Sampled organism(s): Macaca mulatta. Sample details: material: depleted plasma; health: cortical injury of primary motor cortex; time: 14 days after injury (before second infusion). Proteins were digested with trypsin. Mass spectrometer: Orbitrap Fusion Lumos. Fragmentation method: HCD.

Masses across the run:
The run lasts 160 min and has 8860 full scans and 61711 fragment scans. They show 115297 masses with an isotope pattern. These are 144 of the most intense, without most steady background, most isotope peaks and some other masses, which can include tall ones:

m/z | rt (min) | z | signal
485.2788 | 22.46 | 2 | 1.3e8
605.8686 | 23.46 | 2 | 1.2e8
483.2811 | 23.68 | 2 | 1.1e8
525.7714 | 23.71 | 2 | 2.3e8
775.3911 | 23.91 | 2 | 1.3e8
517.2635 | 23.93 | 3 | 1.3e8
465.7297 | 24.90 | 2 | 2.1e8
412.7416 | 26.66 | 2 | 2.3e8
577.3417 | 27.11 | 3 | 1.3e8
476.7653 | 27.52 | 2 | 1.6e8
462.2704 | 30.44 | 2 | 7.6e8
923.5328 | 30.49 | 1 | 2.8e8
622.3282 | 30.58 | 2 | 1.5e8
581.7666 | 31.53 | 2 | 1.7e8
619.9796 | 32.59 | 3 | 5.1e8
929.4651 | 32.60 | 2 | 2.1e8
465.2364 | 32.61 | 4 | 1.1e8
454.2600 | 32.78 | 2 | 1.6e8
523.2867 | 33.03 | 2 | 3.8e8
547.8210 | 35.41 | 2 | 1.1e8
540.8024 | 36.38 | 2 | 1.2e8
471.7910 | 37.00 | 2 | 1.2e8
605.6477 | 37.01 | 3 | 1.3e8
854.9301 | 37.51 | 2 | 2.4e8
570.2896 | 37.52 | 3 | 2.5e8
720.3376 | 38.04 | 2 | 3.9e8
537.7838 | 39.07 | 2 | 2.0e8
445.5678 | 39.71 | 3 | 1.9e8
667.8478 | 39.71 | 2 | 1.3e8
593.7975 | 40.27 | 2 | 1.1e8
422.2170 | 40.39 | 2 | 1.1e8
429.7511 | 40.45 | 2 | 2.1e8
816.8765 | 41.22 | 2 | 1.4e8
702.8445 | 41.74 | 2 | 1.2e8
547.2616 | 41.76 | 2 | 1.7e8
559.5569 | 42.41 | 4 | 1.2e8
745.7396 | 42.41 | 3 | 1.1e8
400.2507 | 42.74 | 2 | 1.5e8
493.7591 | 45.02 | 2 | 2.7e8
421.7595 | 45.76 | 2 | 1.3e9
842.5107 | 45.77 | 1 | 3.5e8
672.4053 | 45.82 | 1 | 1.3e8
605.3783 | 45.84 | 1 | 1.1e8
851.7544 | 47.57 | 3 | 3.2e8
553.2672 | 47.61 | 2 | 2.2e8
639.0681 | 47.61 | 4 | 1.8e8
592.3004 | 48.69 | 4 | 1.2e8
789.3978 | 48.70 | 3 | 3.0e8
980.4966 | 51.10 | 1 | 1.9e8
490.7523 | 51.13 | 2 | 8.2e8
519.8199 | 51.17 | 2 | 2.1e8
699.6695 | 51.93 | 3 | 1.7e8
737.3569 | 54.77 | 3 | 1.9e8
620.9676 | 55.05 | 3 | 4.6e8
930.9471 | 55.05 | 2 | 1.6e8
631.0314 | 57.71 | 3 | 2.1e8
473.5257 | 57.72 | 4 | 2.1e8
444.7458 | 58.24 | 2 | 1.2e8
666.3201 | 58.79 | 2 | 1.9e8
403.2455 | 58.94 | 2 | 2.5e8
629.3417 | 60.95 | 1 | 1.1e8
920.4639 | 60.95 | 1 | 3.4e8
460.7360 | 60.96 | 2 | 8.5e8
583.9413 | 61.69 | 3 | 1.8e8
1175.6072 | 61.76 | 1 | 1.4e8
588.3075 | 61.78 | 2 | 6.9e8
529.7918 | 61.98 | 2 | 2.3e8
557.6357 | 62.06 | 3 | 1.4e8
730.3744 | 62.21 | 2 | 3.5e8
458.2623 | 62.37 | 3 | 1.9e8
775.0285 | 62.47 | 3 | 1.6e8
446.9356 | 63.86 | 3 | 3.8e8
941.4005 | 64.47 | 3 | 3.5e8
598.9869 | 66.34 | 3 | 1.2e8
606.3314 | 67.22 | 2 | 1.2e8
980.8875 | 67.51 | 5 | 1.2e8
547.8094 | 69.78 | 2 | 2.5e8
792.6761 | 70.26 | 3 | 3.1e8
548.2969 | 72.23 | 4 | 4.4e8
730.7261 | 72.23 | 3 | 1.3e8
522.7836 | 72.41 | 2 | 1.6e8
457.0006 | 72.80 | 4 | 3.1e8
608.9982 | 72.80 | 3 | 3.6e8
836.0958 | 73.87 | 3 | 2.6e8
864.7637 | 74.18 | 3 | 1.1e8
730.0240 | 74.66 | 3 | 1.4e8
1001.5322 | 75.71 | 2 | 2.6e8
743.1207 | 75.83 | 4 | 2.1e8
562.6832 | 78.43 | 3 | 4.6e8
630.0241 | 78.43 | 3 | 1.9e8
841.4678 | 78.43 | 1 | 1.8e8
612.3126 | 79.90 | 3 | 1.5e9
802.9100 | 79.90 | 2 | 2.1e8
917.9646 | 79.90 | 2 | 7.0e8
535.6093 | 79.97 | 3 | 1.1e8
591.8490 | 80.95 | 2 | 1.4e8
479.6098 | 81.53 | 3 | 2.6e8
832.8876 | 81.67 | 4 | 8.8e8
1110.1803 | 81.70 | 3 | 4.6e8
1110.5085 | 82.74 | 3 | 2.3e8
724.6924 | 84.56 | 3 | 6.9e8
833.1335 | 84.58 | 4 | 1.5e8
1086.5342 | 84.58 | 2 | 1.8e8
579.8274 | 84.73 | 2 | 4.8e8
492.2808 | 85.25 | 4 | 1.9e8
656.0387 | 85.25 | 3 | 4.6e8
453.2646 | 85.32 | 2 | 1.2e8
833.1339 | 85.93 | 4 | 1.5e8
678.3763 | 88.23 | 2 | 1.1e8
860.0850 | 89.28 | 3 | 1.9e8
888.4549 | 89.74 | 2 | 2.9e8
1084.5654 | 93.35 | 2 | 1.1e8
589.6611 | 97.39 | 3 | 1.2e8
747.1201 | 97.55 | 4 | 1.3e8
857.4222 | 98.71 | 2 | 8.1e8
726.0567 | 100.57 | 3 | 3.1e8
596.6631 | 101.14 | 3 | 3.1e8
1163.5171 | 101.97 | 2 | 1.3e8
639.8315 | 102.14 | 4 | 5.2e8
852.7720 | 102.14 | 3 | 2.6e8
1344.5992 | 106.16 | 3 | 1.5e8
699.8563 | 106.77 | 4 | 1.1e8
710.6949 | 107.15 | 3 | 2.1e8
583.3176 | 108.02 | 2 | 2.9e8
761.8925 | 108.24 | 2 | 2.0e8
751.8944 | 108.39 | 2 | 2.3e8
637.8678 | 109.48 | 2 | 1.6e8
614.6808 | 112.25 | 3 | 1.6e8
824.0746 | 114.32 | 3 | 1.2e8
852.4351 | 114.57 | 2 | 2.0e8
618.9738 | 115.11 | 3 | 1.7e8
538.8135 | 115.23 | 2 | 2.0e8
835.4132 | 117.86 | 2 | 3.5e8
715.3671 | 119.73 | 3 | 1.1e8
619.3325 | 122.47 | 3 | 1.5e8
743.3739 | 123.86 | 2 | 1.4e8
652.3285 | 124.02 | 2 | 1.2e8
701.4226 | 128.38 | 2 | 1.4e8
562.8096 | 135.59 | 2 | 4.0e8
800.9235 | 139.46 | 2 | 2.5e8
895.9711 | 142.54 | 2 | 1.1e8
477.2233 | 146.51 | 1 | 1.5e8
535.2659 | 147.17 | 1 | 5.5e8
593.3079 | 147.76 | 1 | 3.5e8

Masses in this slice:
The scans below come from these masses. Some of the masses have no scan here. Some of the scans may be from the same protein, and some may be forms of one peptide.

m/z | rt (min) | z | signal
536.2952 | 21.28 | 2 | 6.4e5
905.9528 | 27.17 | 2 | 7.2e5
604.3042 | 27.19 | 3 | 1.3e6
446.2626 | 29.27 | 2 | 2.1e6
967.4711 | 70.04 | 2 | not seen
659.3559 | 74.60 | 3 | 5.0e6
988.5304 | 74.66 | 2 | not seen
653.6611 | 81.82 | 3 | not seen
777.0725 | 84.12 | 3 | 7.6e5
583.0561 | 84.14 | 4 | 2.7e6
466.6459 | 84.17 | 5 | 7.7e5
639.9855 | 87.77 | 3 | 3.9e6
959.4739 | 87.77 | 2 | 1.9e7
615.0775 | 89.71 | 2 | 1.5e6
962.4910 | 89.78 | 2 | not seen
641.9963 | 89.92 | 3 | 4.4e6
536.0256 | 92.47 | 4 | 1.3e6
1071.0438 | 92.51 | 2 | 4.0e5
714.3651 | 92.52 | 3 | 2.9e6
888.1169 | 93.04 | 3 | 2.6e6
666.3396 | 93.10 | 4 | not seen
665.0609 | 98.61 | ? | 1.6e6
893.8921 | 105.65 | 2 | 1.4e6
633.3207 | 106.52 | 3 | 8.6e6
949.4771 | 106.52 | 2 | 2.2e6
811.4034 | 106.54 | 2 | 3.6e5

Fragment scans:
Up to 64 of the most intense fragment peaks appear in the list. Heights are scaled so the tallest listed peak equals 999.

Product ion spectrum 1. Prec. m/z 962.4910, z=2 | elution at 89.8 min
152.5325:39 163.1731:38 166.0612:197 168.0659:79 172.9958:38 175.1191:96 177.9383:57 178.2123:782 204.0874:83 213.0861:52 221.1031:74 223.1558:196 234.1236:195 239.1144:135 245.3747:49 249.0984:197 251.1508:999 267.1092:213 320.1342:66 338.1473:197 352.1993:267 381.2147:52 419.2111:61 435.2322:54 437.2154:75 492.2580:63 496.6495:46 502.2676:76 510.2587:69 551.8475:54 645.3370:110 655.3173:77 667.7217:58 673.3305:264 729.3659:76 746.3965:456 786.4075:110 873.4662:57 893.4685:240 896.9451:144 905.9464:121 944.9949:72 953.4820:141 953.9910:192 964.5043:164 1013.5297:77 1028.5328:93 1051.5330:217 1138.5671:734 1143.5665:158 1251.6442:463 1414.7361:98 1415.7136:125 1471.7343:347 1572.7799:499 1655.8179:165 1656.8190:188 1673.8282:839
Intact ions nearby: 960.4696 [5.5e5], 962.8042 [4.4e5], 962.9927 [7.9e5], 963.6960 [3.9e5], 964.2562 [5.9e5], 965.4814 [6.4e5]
What each peak is: b2 at 251.1508; y16 at 1673.8282; y11 at 1138.5671; y15 at 1572.7799; y12 at 1251.6442; y7 at 746.3965; y14 at 1471.7343; b3 at 352.1993; b6 at 673.3305; y8 at 893.4685; y10 at 1051.5330; a2 at 223.1558; precursor-H2O++ isotope at 953.9910; y16-NH3 at 1656.8190; y16-H2O at 1655.8179; y9 at 964.5043; y17-H2O++ at 896.9451; precursor-H2O++ at 953.4820; internal-HT at 239.1144; y17++ at 905.9464; b7 at 786.4075; a6 at 645.3370; y1 at 175.1191; b6-H2O at 655.3173; y5 at 502.2676; y7-NH3 at 729.3659; internal-HT-H2O at 221.1031; b5-H2O at 492.2580; b4-H2O at 435.2322
Putative peptide: LHTTGYISSAFPFGAAQR
Probability correct: 99%
Lower-ranked matches: -
Protein: Amine oxidase (AOC3, A0A1D5RHN2)

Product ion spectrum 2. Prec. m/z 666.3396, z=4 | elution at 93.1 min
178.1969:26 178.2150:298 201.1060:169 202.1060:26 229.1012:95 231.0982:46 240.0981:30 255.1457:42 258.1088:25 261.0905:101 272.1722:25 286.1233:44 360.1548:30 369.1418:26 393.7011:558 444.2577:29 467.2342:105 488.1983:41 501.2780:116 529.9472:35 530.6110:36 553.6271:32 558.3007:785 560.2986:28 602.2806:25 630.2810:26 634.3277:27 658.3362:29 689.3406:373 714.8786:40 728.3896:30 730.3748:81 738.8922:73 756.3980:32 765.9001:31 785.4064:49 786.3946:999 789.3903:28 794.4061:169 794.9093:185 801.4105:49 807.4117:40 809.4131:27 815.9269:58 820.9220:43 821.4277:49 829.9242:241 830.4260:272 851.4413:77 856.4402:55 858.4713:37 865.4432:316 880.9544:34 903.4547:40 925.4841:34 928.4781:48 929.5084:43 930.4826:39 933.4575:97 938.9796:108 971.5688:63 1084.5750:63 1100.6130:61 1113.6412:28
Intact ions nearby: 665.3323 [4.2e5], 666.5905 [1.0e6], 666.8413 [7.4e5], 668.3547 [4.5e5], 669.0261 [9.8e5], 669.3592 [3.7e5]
What each peak is: y8 at 786.3946; y6 at 558.3007; y8++ at 393.7011; y7 at 689.3406; b15++ at 865.4432; b14++ isotope at 830.4260; b14++ at 829.9242; b13++ isotope at 794.9093; b13++ at 794.4061; internal-PM-CO at 201.1060; y5 at 501.2780; b16++ at 938.9796; y9++ at 467.2342; b2 at 261.0905; y9 at 933.4575; internal-PM at 229.1012; b12++ at 730.3748; b8 at 971.5688; b9 at 1100.6130; b15-H2O++ at 856.4402; b14-H2O++ isotope at 821.4277; y22+++ at 801.4105; b13-H2O++ at 785.4064; internal-ET at 231.0982; internal-PMG at 286.1233; b14-H2O++ at 820.9220; y2-NH3 at 255.1457; internal-TEEQ at 488.1983; b13+++ at 529.9472; b14+++ at 553.6271; b3 at 360.1548; internal-EQ-H2O at 240.0981; y4 at 444.2577; internal-EQ at 258.1088; y2 at 272.1722
Putative peptide: MEVTRKLLETEEQAAFPMGGATPR
Probability correct: 99%
Lower-ranked matches: -
Protein: Amine oxidase (AOC3, A0A1D5RHN2)

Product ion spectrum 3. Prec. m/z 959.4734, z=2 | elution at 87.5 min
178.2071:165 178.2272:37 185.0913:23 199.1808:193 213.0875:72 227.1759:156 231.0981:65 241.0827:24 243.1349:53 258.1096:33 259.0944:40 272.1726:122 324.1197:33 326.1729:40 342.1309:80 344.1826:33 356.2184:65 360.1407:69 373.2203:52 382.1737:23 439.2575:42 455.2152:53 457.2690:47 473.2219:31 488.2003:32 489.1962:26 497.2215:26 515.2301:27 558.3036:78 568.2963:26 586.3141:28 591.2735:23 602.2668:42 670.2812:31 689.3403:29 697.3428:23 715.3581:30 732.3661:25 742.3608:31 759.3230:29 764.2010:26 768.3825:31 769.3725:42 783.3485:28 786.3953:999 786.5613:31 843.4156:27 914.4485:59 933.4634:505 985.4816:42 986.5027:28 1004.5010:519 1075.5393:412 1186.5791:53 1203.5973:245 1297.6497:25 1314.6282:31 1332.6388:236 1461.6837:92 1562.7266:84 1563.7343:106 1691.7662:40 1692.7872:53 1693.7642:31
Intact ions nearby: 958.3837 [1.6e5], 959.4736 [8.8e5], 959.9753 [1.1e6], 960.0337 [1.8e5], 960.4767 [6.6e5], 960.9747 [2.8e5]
Against scan 2, this peptide measures about 744.40 Da lighter. The peaks in common include scan 2's y2, y6, y7, y8 and y9. Shifted by that mass: that scan's b8 to 227.1759 (b2 here), b9 to 356.2184 (b3 here).
What each peak is: y8 at 786.3953; y10 at 1004.5010; y9 at 933.4634; y11 at 1075.5393; y12 at 1203.5973; y13 at 1332.6388; a2 at 199.1808; b2 at 227.1759; y2 at 272.1726; y15 isotope at 1563.7343; y14 at 1461.6837; y15 at 1562.7266; internal-ETE-H2O at 342.1309; y6 at 558.3036; internal-ET-H2O at 213.0875; internal-ETE at 360.1407; b3 at 356.2184; internal-ET at 231.0981; b8 at 914.4485; internal-LE at 243.1349; y12-NH3 at 1186.5791; y3 at 373.2203; b4 at 457.2690; y8-NH3 at 769.3725; b4-H2O at 439.2575; b9 at 985.4816; internal-LET-H2O at 326.1729; internal-EE at 259.0944; y16 at 1691.7662; internal-LET at 344.1826; internal-EQ at 258.1096; internal-TEEQ at 488.2003; internal-LETE at 473.2219; y8-H2O at 768.3825; y13-H2O at 1314.6282; b6 at 715.3581; y7 at 689.3403; b5 at 586.3141; internal-PMGGAT at 515.2301; b7 at 843.4156; b5-H2O at 568.2963; internal-EE-H2O at 241.0827; b6-H2O at 697.3428
Putative peptide: LLETEEQAAFPMGGATPR
Probability correct: 99%
Lower-ranked matches: -
Protein: Amine oxidase (AOC3, A0A1D5RHN2)

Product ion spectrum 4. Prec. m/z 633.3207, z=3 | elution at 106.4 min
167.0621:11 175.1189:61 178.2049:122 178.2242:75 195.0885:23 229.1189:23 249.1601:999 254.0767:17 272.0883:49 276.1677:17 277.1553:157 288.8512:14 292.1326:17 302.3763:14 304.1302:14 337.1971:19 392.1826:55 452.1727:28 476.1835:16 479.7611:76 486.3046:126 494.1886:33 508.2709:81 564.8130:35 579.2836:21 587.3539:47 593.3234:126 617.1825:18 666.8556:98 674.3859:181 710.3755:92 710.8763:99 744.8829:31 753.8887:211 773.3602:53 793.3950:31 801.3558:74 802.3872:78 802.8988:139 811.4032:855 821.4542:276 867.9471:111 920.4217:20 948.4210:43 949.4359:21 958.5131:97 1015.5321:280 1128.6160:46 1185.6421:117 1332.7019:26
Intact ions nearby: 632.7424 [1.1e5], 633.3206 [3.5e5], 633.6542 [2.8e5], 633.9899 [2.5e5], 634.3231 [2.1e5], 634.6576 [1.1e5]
What each peak is: a2 at 249.1601; y15++ at 811.4032; y9 at 1015.5321; y7 at 821.4542; y14++ at 753.8887; y6 at 674.3859; b2 at 277.1553; b15-H2O++ at 802.8988; y11++ at 593.3234; y4 at 486.3046; y11 at 1185.6421; y16++ at 867.9471; y13++ isotope at 710.8763; y12++ at 666.8556; y8 at 958.5131; y13++ at 710.3755; y9++ at 508.2709; y8++ at 479.7611; y1 at 175.1189; b3 at 392.1826; y5 at 587.3539; y10 at 1128.6160; y10++ at 564.8130; y14-H2O++ at 744.8829; y12 at 1332.7019; internal-GH at 195.0885; internal-ID at 229.1189; y2 at 276.1677; internal-SFG at 292.1326
Putative peptide: YIDSSFGLGHFSTPLTR
Probability correct: 99%
Lower-ranked matches: -
Protein: Amine oxidase (AOC3, A0A1D5RHN2)

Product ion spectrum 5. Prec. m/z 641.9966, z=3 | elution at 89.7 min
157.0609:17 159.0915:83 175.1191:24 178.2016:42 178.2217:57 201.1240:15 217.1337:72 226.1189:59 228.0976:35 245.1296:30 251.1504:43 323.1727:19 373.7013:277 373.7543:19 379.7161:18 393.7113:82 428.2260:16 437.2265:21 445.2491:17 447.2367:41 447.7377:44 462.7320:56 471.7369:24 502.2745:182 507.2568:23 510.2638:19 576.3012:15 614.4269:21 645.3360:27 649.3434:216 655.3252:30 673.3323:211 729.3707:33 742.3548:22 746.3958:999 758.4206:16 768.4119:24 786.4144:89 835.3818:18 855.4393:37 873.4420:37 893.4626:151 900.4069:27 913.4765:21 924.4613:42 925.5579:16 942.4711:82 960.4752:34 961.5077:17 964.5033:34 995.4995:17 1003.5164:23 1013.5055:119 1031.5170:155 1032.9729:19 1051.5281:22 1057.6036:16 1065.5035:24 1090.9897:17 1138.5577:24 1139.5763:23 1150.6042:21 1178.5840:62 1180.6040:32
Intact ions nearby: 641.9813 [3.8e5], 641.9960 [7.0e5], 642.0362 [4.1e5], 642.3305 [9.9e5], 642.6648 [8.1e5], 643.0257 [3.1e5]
Same neutral mass as scan 1, at another charge and at about the same time. Recurring here: that scan's b7, y1, y5, y7, y8, y9, y10 and y11.
What each peak is: y7 at 746.3958; y7++ at 373.7013; y6 at 649.3434; b6 at 673.3323; y5 at 502.2745; b10 at 1031.5170; y8 at 893.4626; b10-H2O at 1013.5055; b7 at 786.4144; b9-H2O at 942.4711; b7++ at 393.7113; internal-FP-CO at 217.1337; b11 at 1178.5840; y8++ isotope at 447.7377; b2 at 251.1504; y8++ at 447.2367; b8 at 873.4420; b8-H2O at 855.4393; b9 at 960.4752; y9 at 964.5033; y7-NH3 at 729.3707; b6-H2O at 655.3252; internal-FP at 245.1296; a6 at 645.3360; b9-H2O++ at 471.7369; y11 at 1138.5577; b7-H2O at 768.4119; y1 at 175.1191; b10-H2O++ at 507.2568; a10 at 1003.5164; y10 at 1051.5281; b8++ at 437.2265; b5 at 510.2638; y4 at 445.2491; y4-NH3 at 428.2260; a7 at 758.4206; internal-IS at 201.1240
Putative peptide: LHTTGYISSAFPFGAAQR
Probability correct: 99%
Lower-ranked matches: -
Protein: Amine oxidase (AOC3, A0A1D5RHN2)

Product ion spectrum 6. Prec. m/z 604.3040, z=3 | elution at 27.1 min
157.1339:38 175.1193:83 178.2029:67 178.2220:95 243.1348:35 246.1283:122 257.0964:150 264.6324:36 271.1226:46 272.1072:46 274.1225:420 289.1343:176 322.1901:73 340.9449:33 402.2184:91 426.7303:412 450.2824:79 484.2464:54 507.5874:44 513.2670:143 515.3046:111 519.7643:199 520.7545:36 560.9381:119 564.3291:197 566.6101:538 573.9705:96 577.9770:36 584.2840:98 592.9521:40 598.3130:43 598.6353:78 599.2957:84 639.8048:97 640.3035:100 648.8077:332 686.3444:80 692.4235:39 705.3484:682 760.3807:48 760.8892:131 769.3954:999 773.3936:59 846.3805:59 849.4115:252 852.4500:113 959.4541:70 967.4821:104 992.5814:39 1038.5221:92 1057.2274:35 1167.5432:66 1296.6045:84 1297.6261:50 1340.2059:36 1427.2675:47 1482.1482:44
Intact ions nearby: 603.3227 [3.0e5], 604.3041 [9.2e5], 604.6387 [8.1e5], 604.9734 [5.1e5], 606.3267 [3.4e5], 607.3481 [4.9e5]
What each peak is: y13++ at 769.3954; y12++ at 705.3484; b2 at 274.1225; y11++ at 648.8077; y13+++ at 513.2670; y13-NH3++ at 760.8892; a2 at 246.1283; b4 at 515.3046; y11-H2O++ isotope at 640.3035; y11-H2O++ at 639.8048; b3 at 402.2184; y11 at 1296.6045; y1 at 175.1193; precursor-NH3+++ at 598.6353
Putative peptide: C[Carbamidomethyl]LKLKSPYNVC[Carbamidomethyl]SGER
Probability correct: 90%
Lower-ranked matches: -
Protein: Epigen (EGK_15789, A0A8J8Y2N5)

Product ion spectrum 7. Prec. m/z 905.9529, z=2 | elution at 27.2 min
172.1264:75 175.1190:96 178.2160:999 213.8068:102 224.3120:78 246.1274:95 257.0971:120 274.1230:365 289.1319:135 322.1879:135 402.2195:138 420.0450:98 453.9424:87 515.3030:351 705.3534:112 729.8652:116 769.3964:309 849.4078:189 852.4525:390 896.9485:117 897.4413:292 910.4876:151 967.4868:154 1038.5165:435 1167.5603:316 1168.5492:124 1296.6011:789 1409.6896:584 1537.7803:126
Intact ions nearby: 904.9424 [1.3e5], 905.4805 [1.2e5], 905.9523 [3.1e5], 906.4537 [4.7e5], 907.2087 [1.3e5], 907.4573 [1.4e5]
Same neutral mass as scan 6, at another charge and at about the same time. Shared peaks include that scan's b2, b3, b4, y1, y11, y12++ and y13++.
What each peak is: y11 at 1296.6011; y12 at 1409.6896; b2 at 274.1230; b4 at 515.3030; y13++ at 769.3964; precursor-NH3++ at 897.4413; b3 at 402.2195; y13 at 1537.7803; precursor-H2O++ at 896.9485; y12++ at 705.3534; y1 at 175.1190; a2 at 246.1274
Putative peptide: C[Carbamidomethyl]LKLKSPYNVC[Carbamidomethyl]SGER
Probability correct: 90%
Lower-ranked matches: -
Protein: Epigen (EGK_15789, A0A8J8Y2N5)

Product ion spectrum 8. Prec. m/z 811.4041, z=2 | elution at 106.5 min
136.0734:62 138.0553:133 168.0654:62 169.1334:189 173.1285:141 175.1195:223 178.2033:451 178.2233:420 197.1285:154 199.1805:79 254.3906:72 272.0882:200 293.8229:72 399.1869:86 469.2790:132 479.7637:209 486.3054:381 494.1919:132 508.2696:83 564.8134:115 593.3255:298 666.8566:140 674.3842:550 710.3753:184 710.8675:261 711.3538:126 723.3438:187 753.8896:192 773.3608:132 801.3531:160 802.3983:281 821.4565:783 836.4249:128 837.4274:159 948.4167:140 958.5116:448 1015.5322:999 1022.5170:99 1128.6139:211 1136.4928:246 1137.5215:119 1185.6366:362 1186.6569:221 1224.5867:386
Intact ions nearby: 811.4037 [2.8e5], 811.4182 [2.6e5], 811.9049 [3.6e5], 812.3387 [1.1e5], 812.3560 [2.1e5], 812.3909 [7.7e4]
Against scan 4, the neutral mass is about 276.15 Da lighter. The two peak together, so the shorter may have broken off the longer in the ion source. Shared peaks include scan 4's y9++, y10, y10++, y11, y11++, y12++, y13++ and y14++.
What each peak is: y9 at 1015.5322; y7 at 821.4565; y6 at 674.3842; y8 at 958.5116; y4 at 486.3054; y11 at 1185.6366; y11++ at 593.3255; precursor-H2O++ at 802.3983; b11 at 1136.4928; y1 at 175.1195; y10 at 1128.6139; y8++ at 479.7637; b3-H2O at 272.0882; y14++ at 753.8896; y13++ at 710.3753; b8 at 801.3531; y12++ at 666.8566; b9 at 948.4167; b5 at 494.1919; y4-NH3 at 469.2790; a8 at 773.3608; y10++ at 564.8134; y9++ at 508.2696
Putative peptide: DSSFGLGHFSTPLTR
Probability correct: 99%
Lower-ranked matches: -
Protein: Amine oxidase (AOC3, A0A1D5RHN2)

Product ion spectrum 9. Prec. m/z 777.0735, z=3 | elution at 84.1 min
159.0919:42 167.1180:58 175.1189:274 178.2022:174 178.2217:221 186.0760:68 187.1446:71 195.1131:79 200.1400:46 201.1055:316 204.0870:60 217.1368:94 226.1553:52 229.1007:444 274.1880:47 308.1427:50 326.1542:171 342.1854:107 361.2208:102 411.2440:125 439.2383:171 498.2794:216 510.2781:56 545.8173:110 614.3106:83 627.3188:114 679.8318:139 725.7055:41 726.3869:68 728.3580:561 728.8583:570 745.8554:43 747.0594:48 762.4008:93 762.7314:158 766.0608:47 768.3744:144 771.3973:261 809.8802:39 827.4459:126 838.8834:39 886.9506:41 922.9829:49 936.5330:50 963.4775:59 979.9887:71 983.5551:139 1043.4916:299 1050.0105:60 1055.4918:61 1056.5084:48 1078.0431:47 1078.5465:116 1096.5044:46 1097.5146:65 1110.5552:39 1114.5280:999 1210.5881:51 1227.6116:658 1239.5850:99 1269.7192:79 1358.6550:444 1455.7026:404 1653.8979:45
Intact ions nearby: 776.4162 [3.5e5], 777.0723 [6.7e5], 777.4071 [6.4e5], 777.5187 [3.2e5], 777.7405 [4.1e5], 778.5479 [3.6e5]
What each peak is: b11-H2O at 1358.6550; y1 at 175.1189; precursor-NH3+++ at 771.3973; b11-H2O++ at 679.8318; b18++ isotope at 1078.5465; y9++ at 545.8173; b10 at 1239.5850; a2 at 187.1446; y16++ at 979.9887; b8 at 963.4775; y8-NH3 at 936.5330; b18++ at 1078.0431; b12++ at 745.8554; y14++ at 886.9506; b9 at 1110.5552; b13++ at 809.8802
Putative peptide: TIRDAFC[Carbamidomethyl]VFEHNQGLPLRR
Probability correct: 90%
Lower-ranked matches: -
Protein: Amine oxidase (AOC3, A0A1D5RHN2)

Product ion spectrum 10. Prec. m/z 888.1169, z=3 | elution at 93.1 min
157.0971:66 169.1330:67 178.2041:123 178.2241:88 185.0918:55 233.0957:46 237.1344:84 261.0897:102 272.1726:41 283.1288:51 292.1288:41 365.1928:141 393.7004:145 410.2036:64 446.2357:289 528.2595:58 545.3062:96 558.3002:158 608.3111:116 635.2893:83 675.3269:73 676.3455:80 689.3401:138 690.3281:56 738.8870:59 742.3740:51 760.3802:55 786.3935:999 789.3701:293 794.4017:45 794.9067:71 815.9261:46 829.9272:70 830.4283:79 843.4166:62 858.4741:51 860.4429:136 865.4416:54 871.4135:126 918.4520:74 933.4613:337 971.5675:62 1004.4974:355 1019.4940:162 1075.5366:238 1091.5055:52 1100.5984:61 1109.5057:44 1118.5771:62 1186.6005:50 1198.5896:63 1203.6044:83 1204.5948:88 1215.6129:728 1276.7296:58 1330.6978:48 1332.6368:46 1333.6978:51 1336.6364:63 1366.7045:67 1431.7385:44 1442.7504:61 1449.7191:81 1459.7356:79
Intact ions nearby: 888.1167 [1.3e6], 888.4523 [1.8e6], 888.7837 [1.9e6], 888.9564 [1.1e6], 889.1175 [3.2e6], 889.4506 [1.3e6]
Same neutral mass as scan 2, at another charge and at about the same time. Recurring here: that scan's b14++, b15++, y2, y6, y7, y8, y8++ and y9.
What each peak is: y8 at 786.3935; y10 at 1004.4974; y9 at 933.4613; y11 at 1075.5366; y6 at 558.3002; y8++ at 393.7004; y7 at 689.3401; b2 at 261.0897; y12 at 1203.6044; b14++ isotope at 830.4283; b12 at 1459.7356; b13++ isotope at 794.9067; b14++ at 829.9272; b8 at 971.5675; b9 at 1100.5984; b15++ at 865.4416; b7 at 858.4741; b11 at 1330.6978; y13 at 1332.6368; a2 at 233.0957; b13++ at 794.4017; y2 at 272.1726
Putative peptide: MEVTRKLLETEEQAAFPMGGATPR
Probability correct: 99%
Lower-ranked matches: -
Protein: Amine oxidase (AOC3, A0A1D5RHN2)

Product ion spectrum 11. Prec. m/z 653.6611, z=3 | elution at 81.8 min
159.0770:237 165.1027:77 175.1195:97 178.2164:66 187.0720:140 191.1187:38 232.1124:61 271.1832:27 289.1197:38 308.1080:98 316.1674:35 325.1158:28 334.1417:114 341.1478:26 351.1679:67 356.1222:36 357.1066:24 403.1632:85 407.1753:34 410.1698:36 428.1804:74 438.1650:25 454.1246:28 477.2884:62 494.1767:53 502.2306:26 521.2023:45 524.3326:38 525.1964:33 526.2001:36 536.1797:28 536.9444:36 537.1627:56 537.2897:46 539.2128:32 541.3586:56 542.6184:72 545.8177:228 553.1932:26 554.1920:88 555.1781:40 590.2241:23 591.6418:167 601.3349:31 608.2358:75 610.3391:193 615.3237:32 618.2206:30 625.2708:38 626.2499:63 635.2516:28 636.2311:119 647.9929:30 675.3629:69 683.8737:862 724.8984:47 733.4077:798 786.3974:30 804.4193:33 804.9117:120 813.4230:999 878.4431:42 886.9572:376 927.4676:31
Compared with scan 9, this peptide measures about 370.24 Da lighter. The peaks in common include that scan's y1, y9++ and y14++.
What each peak is: y13++ at 813.4230; y11++ at 683.8737; y12++ at 733.4077; y14++ at 886.9572; a2 at 159.0770; y9++ at 545.8177; y10++ at 610.3391; y14+++ at 591.6418; b2 at 187.0720; y13-NH3++ at 804.9117; b3 at 334.1417; internal-FC[Carbamidomethyl] at 308.1080; y1 at 175.1195; y13+++ at 542.6184; y11-NH3++ at 675.3629; y8++ at 477.2884; y4 at 541.3586; b4 at 494.1767; y12-NH3++ at 724.8984; y14-NH3++ at 878.4431; y4-NH3 at 524.3326; internal-FC[Carbamidomethyl]V at 407.1753; y13-H2O++ at 804.4193; y15+++ at 615.3237; y10-H2O++ at 601.3349; precursor-NH3+++ at 647.9929; y4++ at 271.1832
Putative peptide: DAFC[Carbamidomethyl]VFEHNQGLPLRR
Probability correct: 99%
Lower-ranked matches: -
Protein: Amine oxidase (AOC3, A0A1D5RHN2)

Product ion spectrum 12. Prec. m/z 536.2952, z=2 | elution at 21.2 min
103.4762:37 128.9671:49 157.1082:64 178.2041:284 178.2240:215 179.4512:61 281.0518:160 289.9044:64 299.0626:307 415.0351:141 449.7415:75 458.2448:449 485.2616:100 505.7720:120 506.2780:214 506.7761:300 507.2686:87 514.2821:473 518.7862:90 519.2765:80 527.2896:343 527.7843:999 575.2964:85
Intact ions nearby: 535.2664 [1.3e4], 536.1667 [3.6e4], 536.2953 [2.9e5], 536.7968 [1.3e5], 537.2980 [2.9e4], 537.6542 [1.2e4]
What each peak is: precursor-NH3++ at 527.7843; b4 at 458.2448; precursor-H2O++ at 527.2896; y1-H2O at 157.1082
Putative peptide: RTAERWPR
Probability correct: 60%
Lower-ranked matches: -
Protein: ATP-dependent 6-phosphofructokinase (PFKL, A0A5F8AMU1), if the peptide is right

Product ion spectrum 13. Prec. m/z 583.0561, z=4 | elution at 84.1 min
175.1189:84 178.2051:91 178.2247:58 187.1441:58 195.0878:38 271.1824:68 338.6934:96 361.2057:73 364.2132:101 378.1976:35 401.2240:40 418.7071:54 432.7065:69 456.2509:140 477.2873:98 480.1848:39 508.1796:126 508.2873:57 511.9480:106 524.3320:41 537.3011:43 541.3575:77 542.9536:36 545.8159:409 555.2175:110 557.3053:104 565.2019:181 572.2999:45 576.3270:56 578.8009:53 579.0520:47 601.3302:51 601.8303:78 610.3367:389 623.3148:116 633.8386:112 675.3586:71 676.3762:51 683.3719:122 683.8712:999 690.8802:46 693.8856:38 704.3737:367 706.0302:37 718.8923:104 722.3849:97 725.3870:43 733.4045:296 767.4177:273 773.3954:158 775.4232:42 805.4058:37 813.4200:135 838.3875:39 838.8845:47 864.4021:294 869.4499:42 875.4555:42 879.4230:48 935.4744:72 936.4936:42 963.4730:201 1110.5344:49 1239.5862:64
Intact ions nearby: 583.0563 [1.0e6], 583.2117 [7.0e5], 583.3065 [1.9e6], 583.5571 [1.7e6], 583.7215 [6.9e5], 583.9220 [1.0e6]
Same neutral mass as scan 9, in a different charge state and at about the same time. Shared peaks include scan 9's b8, b9, b10, y1 and y9++.
What each peak is: y11++ at 683.8712; y9++ at 545.8159; y10++ at 610.3367; b6 at 704.3737; y12++ at 733.4045; b7 at 864.4021; b8 at 963.4730; y11+++ at 456.2509; y13++ at 813.4200; b5 at 557.3053; y9+++ at 364.2132; y8++ at 477.2873; y1 at 175.1189; y4 at 541.3575; a8 at 935.4744; y11-NH3++ at 675.3586; b7++ at 432.7065; y4++ at 271.1824; b10 at 1239.5862; a2 at 187.1441; precursor-NH3++++ at 578.8009; y10-H2O++ at 601.3302; a6 at 676.3762; b9 at 1110.5344; b14++ isotope at 838.8845; precursor-NH3++++ isotope at 579.0520; y9-NH3++ at 537.3011; y4-NH3 at 524.3320; b14++ at 838.3875
Putative peptide: TIRDAFC[Carbamidomethyl]VFEHNQGLPLRR
Probability correct: 99%
Lower-ranked matches: -
Protein: Amine oxidase (AOC3, A0A1D5RHN2)

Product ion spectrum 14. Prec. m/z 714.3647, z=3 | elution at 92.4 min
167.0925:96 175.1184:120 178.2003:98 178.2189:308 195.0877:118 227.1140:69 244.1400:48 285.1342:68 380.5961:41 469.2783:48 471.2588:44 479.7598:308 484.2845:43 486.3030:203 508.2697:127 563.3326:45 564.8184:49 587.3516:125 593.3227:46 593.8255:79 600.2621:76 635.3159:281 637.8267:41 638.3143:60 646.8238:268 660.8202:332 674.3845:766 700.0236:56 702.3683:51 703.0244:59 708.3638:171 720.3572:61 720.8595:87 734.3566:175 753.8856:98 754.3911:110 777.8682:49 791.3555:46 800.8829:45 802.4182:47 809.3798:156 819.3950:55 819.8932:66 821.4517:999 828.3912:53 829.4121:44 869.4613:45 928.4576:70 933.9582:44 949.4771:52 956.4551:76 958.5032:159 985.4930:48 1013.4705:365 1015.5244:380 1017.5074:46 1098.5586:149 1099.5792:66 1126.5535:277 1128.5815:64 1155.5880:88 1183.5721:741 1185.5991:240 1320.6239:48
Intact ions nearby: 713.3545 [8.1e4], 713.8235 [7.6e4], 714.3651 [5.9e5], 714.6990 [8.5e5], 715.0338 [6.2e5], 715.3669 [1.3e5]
Relative to scan 4, the neutral mass is about 243.13 Da heavier. Recurring here: that scan's y7, y8, y8++, y9, y9++, y10++, y11++ and y14++. Shifted by that mass: scan 4's b3 to 635.3159 (b5 here).
What each peak is: y7 at 821.4517; y6 at 674.3845; b11 at 1183.5721; y9 at 1015.5244; b9 at 1013.4705; b12++ at 660.8202; y8++ at 479.7598; b5 at 635.3159; b10 at 1126.5535; y4 at 486.3030; b13++ at 734.3566; precursor-H2O+++ at 708.3638; y8 at 958.5032; b7 at 809.3798; a10 at 1098.5586; y9++ at 508.2697; y5 at 587.3516; y1 at 175.1184; internal-GH at 195.0877; y14++ isotope at 754.3911; y14++ at 753.8856; internal-GH-CO at 167.0925; b8 at 956.4551; a8 at 928.4576; b2-NH3 at 227.1140; internal-HF at 285.1342; b15-H2O++ isotope at 819.8932; b15-H2O++ at 819.3950; b15++ at 828.3912; y17++ at 949.4771; y10++ at 564.8184; b14++ at 777.8682; b12 at 1320.6239; y4-NH3 at 469.2783; b2 at 244.1400; y11++ at 593.3227
Putative peptide: SRYIDSSFGLGHFSTPLTR
Probability correct: 99%
Lower-ranked matches: -
Protein: Amine oxidase (AOC3, A0A1D5RHN2)

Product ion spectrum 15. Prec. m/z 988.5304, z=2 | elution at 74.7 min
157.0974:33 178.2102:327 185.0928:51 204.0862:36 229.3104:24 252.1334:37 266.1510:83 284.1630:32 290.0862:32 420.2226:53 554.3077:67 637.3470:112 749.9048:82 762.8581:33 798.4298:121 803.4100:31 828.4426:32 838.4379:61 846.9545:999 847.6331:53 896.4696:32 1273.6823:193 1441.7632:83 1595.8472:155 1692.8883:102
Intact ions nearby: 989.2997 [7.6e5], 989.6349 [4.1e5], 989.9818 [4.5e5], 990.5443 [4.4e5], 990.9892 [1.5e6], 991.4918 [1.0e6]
What each peak is: y16++ at 846.9545; y11 at 1273.6823; y15 at 1595.8472; y15++ at 798.4298; y11++ at 637.3470; y16 at 1692.8883; b3-H2O at 266.1510; y13 at 1441.7632; y14++ at 749.9048; y5 at 554.3077; y7 at 838.4379; internal-PPGPA at 420.2226; b2 at 185.0928; internal-PPG at 252.1334; a2 at 157.0974; b3 at 284.1630
Putative peptide: SPVPPGPAPPLQFHPQGPR
Probability correct: 90%
Lower-ranked matches: -
Protein: Amine oxidase (AOC3, A0A1D5RHN2)

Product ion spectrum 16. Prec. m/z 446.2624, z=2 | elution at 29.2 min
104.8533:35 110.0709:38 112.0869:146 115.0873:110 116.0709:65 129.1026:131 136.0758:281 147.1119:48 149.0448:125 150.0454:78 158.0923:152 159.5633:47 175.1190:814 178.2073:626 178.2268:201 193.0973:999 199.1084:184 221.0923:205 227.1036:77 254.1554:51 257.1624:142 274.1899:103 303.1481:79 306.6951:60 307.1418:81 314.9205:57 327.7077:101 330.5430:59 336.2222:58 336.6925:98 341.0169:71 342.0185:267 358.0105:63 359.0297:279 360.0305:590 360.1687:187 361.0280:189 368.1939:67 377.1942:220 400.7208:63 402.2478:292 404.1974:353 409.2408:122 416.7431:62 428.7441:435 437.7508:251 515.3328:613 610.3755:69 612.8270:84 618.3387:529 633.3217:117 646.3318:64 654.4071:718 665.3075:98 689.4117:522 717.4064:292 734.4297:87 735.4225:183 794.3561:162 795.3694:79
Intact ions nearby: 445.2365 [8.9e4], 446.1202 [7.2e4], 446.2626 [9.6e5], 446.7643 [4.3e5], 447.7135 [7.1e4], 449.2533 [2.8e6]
What each peak is: a2 at 193.0973; y1 at 175.1190; y5-NH3 at 654.4071; y4 at 515.3328; b5 at 618.3387; a6 at 689.4117; y3 at 402.2478; b6 at 717.4064; imm. Y at 136.0758; precursor-NH3++ at 437.7508; b3 at 377.1942; b2 at 221.0923; b3-NH3 at 360.1687; y1-NH3 at 158.0923; imm. R-NH3 at 112.0869; y2-NH3 at 257.1624; y6-NH3++ at 409.2408; y2 at 274.1899; y5-NH3++ at 327.7077; y5++ at 336.2222
Putative peptide: GYRIQVR
Probability correct: 95%
Lower-ranked matches: -
Protein: Amine oxidase (AOC3, A0A1D5RHN2)

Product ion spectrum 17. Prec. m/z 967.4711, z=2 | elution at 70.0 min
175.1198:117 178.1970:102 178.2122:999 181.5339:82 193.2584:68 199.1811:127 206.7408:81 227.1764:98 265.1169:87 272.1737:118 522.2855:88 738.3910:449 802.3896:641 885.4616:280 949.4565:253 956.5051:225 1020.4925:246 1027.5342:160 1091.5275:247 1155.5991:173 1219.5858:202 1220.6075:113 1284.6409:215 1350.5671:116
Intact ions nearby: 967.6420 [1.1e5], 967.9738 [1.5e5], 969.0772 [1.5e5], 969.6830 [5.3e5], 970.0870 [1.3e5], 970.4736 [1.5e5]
Relative to scan 3, this peptide measures about 16.00 Da heavier. Recurring here: that scan's b2 and y2. Moved by the same mass: scan 3's y8 to 802.3896, y9 to 949.4565, y10 to 1020.4925, y11 to 1091.5275, y12 to 1219.5858.
What each peak is: y8 at 802.3896; y8-CH4SO at 738.3910; y9-CH4SO at 885.4616; y9 at 949.4565; y11 at 1091.5275; y10 at 1020.4925; y13-CH4SO at 1284.6409; y12 at 1219.5858; y12-CH4SO at 1155.5991; y11-CH4SO at 1027.5342; a2 at 199.1811; y2 at 272.1737; y1 at 175.1198; b2 at 227.1764
Putative peptide: LLETEEQAAFPM[Oxidation]GGATPR
Probability correct: 90%
Lower-ranked matches: -
Protein: Amine oxidase (AOC3, A0A1D5RHN2)

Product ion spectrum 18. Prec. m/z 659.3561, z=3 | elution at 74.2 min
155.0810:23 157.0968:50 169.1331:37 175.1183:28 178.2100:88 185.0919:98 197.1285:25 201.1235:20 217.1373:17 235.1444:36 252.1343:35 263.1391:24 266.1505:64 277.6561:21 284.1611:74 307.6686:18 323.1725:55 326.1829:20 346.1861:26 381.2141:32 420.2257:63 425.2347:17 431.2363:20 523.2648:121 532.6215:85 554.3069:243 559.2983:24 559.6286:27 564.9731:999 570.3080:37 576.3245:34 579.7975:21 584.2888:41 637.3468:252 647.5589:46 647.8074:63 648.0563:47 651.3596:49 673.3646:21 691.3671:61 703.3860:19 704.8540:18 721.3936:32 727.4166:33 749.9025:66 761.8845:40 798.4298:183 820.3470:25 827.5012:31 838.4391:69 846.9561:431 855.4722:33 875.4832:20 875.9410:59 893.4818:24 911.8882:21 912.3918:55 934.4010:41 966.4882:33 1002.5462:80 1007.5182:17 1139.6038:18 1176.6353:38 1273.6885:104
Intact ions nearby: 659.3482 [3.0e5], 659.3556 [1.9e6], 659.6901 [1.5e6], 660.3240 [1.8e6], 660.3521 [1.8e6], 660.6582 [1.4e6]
The same neutral mass as scan 15, in a different charge state and at about the same time. Recurring here: that scan's b3, y5, y7, y11, y11++, y14++, y15++ and y16++.
What each peak is: y16+++ at 564.9731; y16++ at 846.9561; y11++ at 637.3468; y5 at 554.3069; y15++ at 798.4298; y11 at 1273.6885; b2 at 185.0919; b3 at 284.1611; y7 at 838.4391; y14++ at 749.9025; b3-H2O at 266.1505; internal-PPGPA at 420.2257; y6 at 691.3671; internal-PGPA at 323.1725; a2 at 157.0968; y10 at 1176.6353; internal-PV-CO at 169.1331; internal-PPG at 252.1343; y8 at 966.4882; b4 at 381.2141; y13++ at 721.3936; y1 at 175.1183; y6++ at 346.1861; internal-PV at 197.1285; internal-PG at 155.0810; y5++ at 277.6561; b8 at 703.3860
Putative peptide: SPVPPGPAPPLQFHPQGPR
Probability correct: 99%
Lower-ranked matches: -
Protein: Amine oxidase (AOC3, A0A1D5RHN2)

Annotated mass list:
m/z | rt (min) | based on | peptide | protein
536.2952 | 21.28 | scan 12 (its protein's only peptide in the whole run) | RTAERWPR (uncertain) | PFKL, if the peptide is right (rests on one peptide)
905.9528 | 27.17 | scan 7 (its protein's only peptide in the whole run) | C[Carbamidomethyl]LKLKSPYNVC[Carbamidomethyl]SGER | Epigen (A0A8J8Y2N5) (rests on one peptide)
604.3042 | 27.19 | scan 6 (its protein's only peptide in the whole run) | C[Carbamidomethyl]LKLKSPYNVC[Carbamidomethyl]SGER | Epigen (A0A8J8Y2N5) (rests on one peptide)
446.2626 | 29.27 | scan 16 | GYRIQVR | AOC3
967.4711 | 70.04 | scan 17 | LLETEEQAAFPM[Oxidation]GGATPR | AOC3
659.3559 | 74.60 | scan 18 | SPVPPGPAPPLQFHPQGPR | AOC3
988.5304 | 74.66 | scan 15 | SPVPPGPAPPLQFHPQGPR | AOC3
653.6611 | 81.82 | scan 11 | DAFC[Carbamidomethyl]VFEHNQGLPLRR | AOC3
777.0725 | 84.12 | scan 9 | TIRDAFC[Carbamidomethyl]VFEHNQGLPLRR | AOC3
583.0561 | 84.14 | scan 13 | TIRDAFC[Carbamidomethyl]VFEHNQGLPLRR | AOC3
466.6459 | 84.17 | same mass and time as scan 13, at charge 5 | TIRDAFC[Carbamidomethyl]VFEHNQGLPLRR | AOC3
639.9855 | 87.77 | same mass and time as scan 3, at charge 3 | LLETEEQAAFPMGGATPR | AOC3
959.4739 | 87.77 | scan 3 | LLETEEQAAFPMGGATPR | AOC3
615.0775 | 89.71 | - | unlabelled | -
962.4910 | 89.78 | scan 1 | LHTTGYISSAFPFGAAQR | AOC3
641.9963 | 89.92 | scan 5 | LHTTGYISSAFPFGAAQR | AOC3
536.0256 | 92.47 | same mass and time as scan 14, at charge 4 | SRYIDSSFGLGHFSTPLTR | AOC3
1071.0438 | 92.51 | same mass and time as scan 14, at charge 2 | SRYIDSSFGLGHFSTPLTR | AOC3
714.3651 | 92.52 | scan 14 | SRYIDSSFGLGHFSTPLTR | AOC3
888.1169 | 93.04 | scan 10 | MEVTRKLLETEEQAAFPMGGATPR | AOC3
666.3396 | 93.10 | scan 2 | MEVTRKLLETEEQAAFPMGGATPR | AOC3
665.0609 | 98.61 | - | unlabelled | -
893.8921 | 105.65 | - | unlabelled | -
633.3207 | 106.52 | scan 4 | YIDSSFGLGHFSTPLTR | AOC3
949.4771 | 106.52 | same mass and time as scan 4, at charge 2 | YIDSSFGLGHFSTPLTR | AOC3
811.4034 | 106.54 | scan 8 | DSSFGLGHFSTPLTR | AOC3

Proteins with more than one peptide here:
- Scans 1, 2, 3, 4, 5, 8, 9, 10, 11, 13, 14, 15, 16, 17 and 18: 10 peptides of Amine oxidase (AOC3, A0A1D5RHN2). These scans cover residues 314-332, 392-410, 434-452, 499-516, 572-595 and 612-618 of its 773 residues.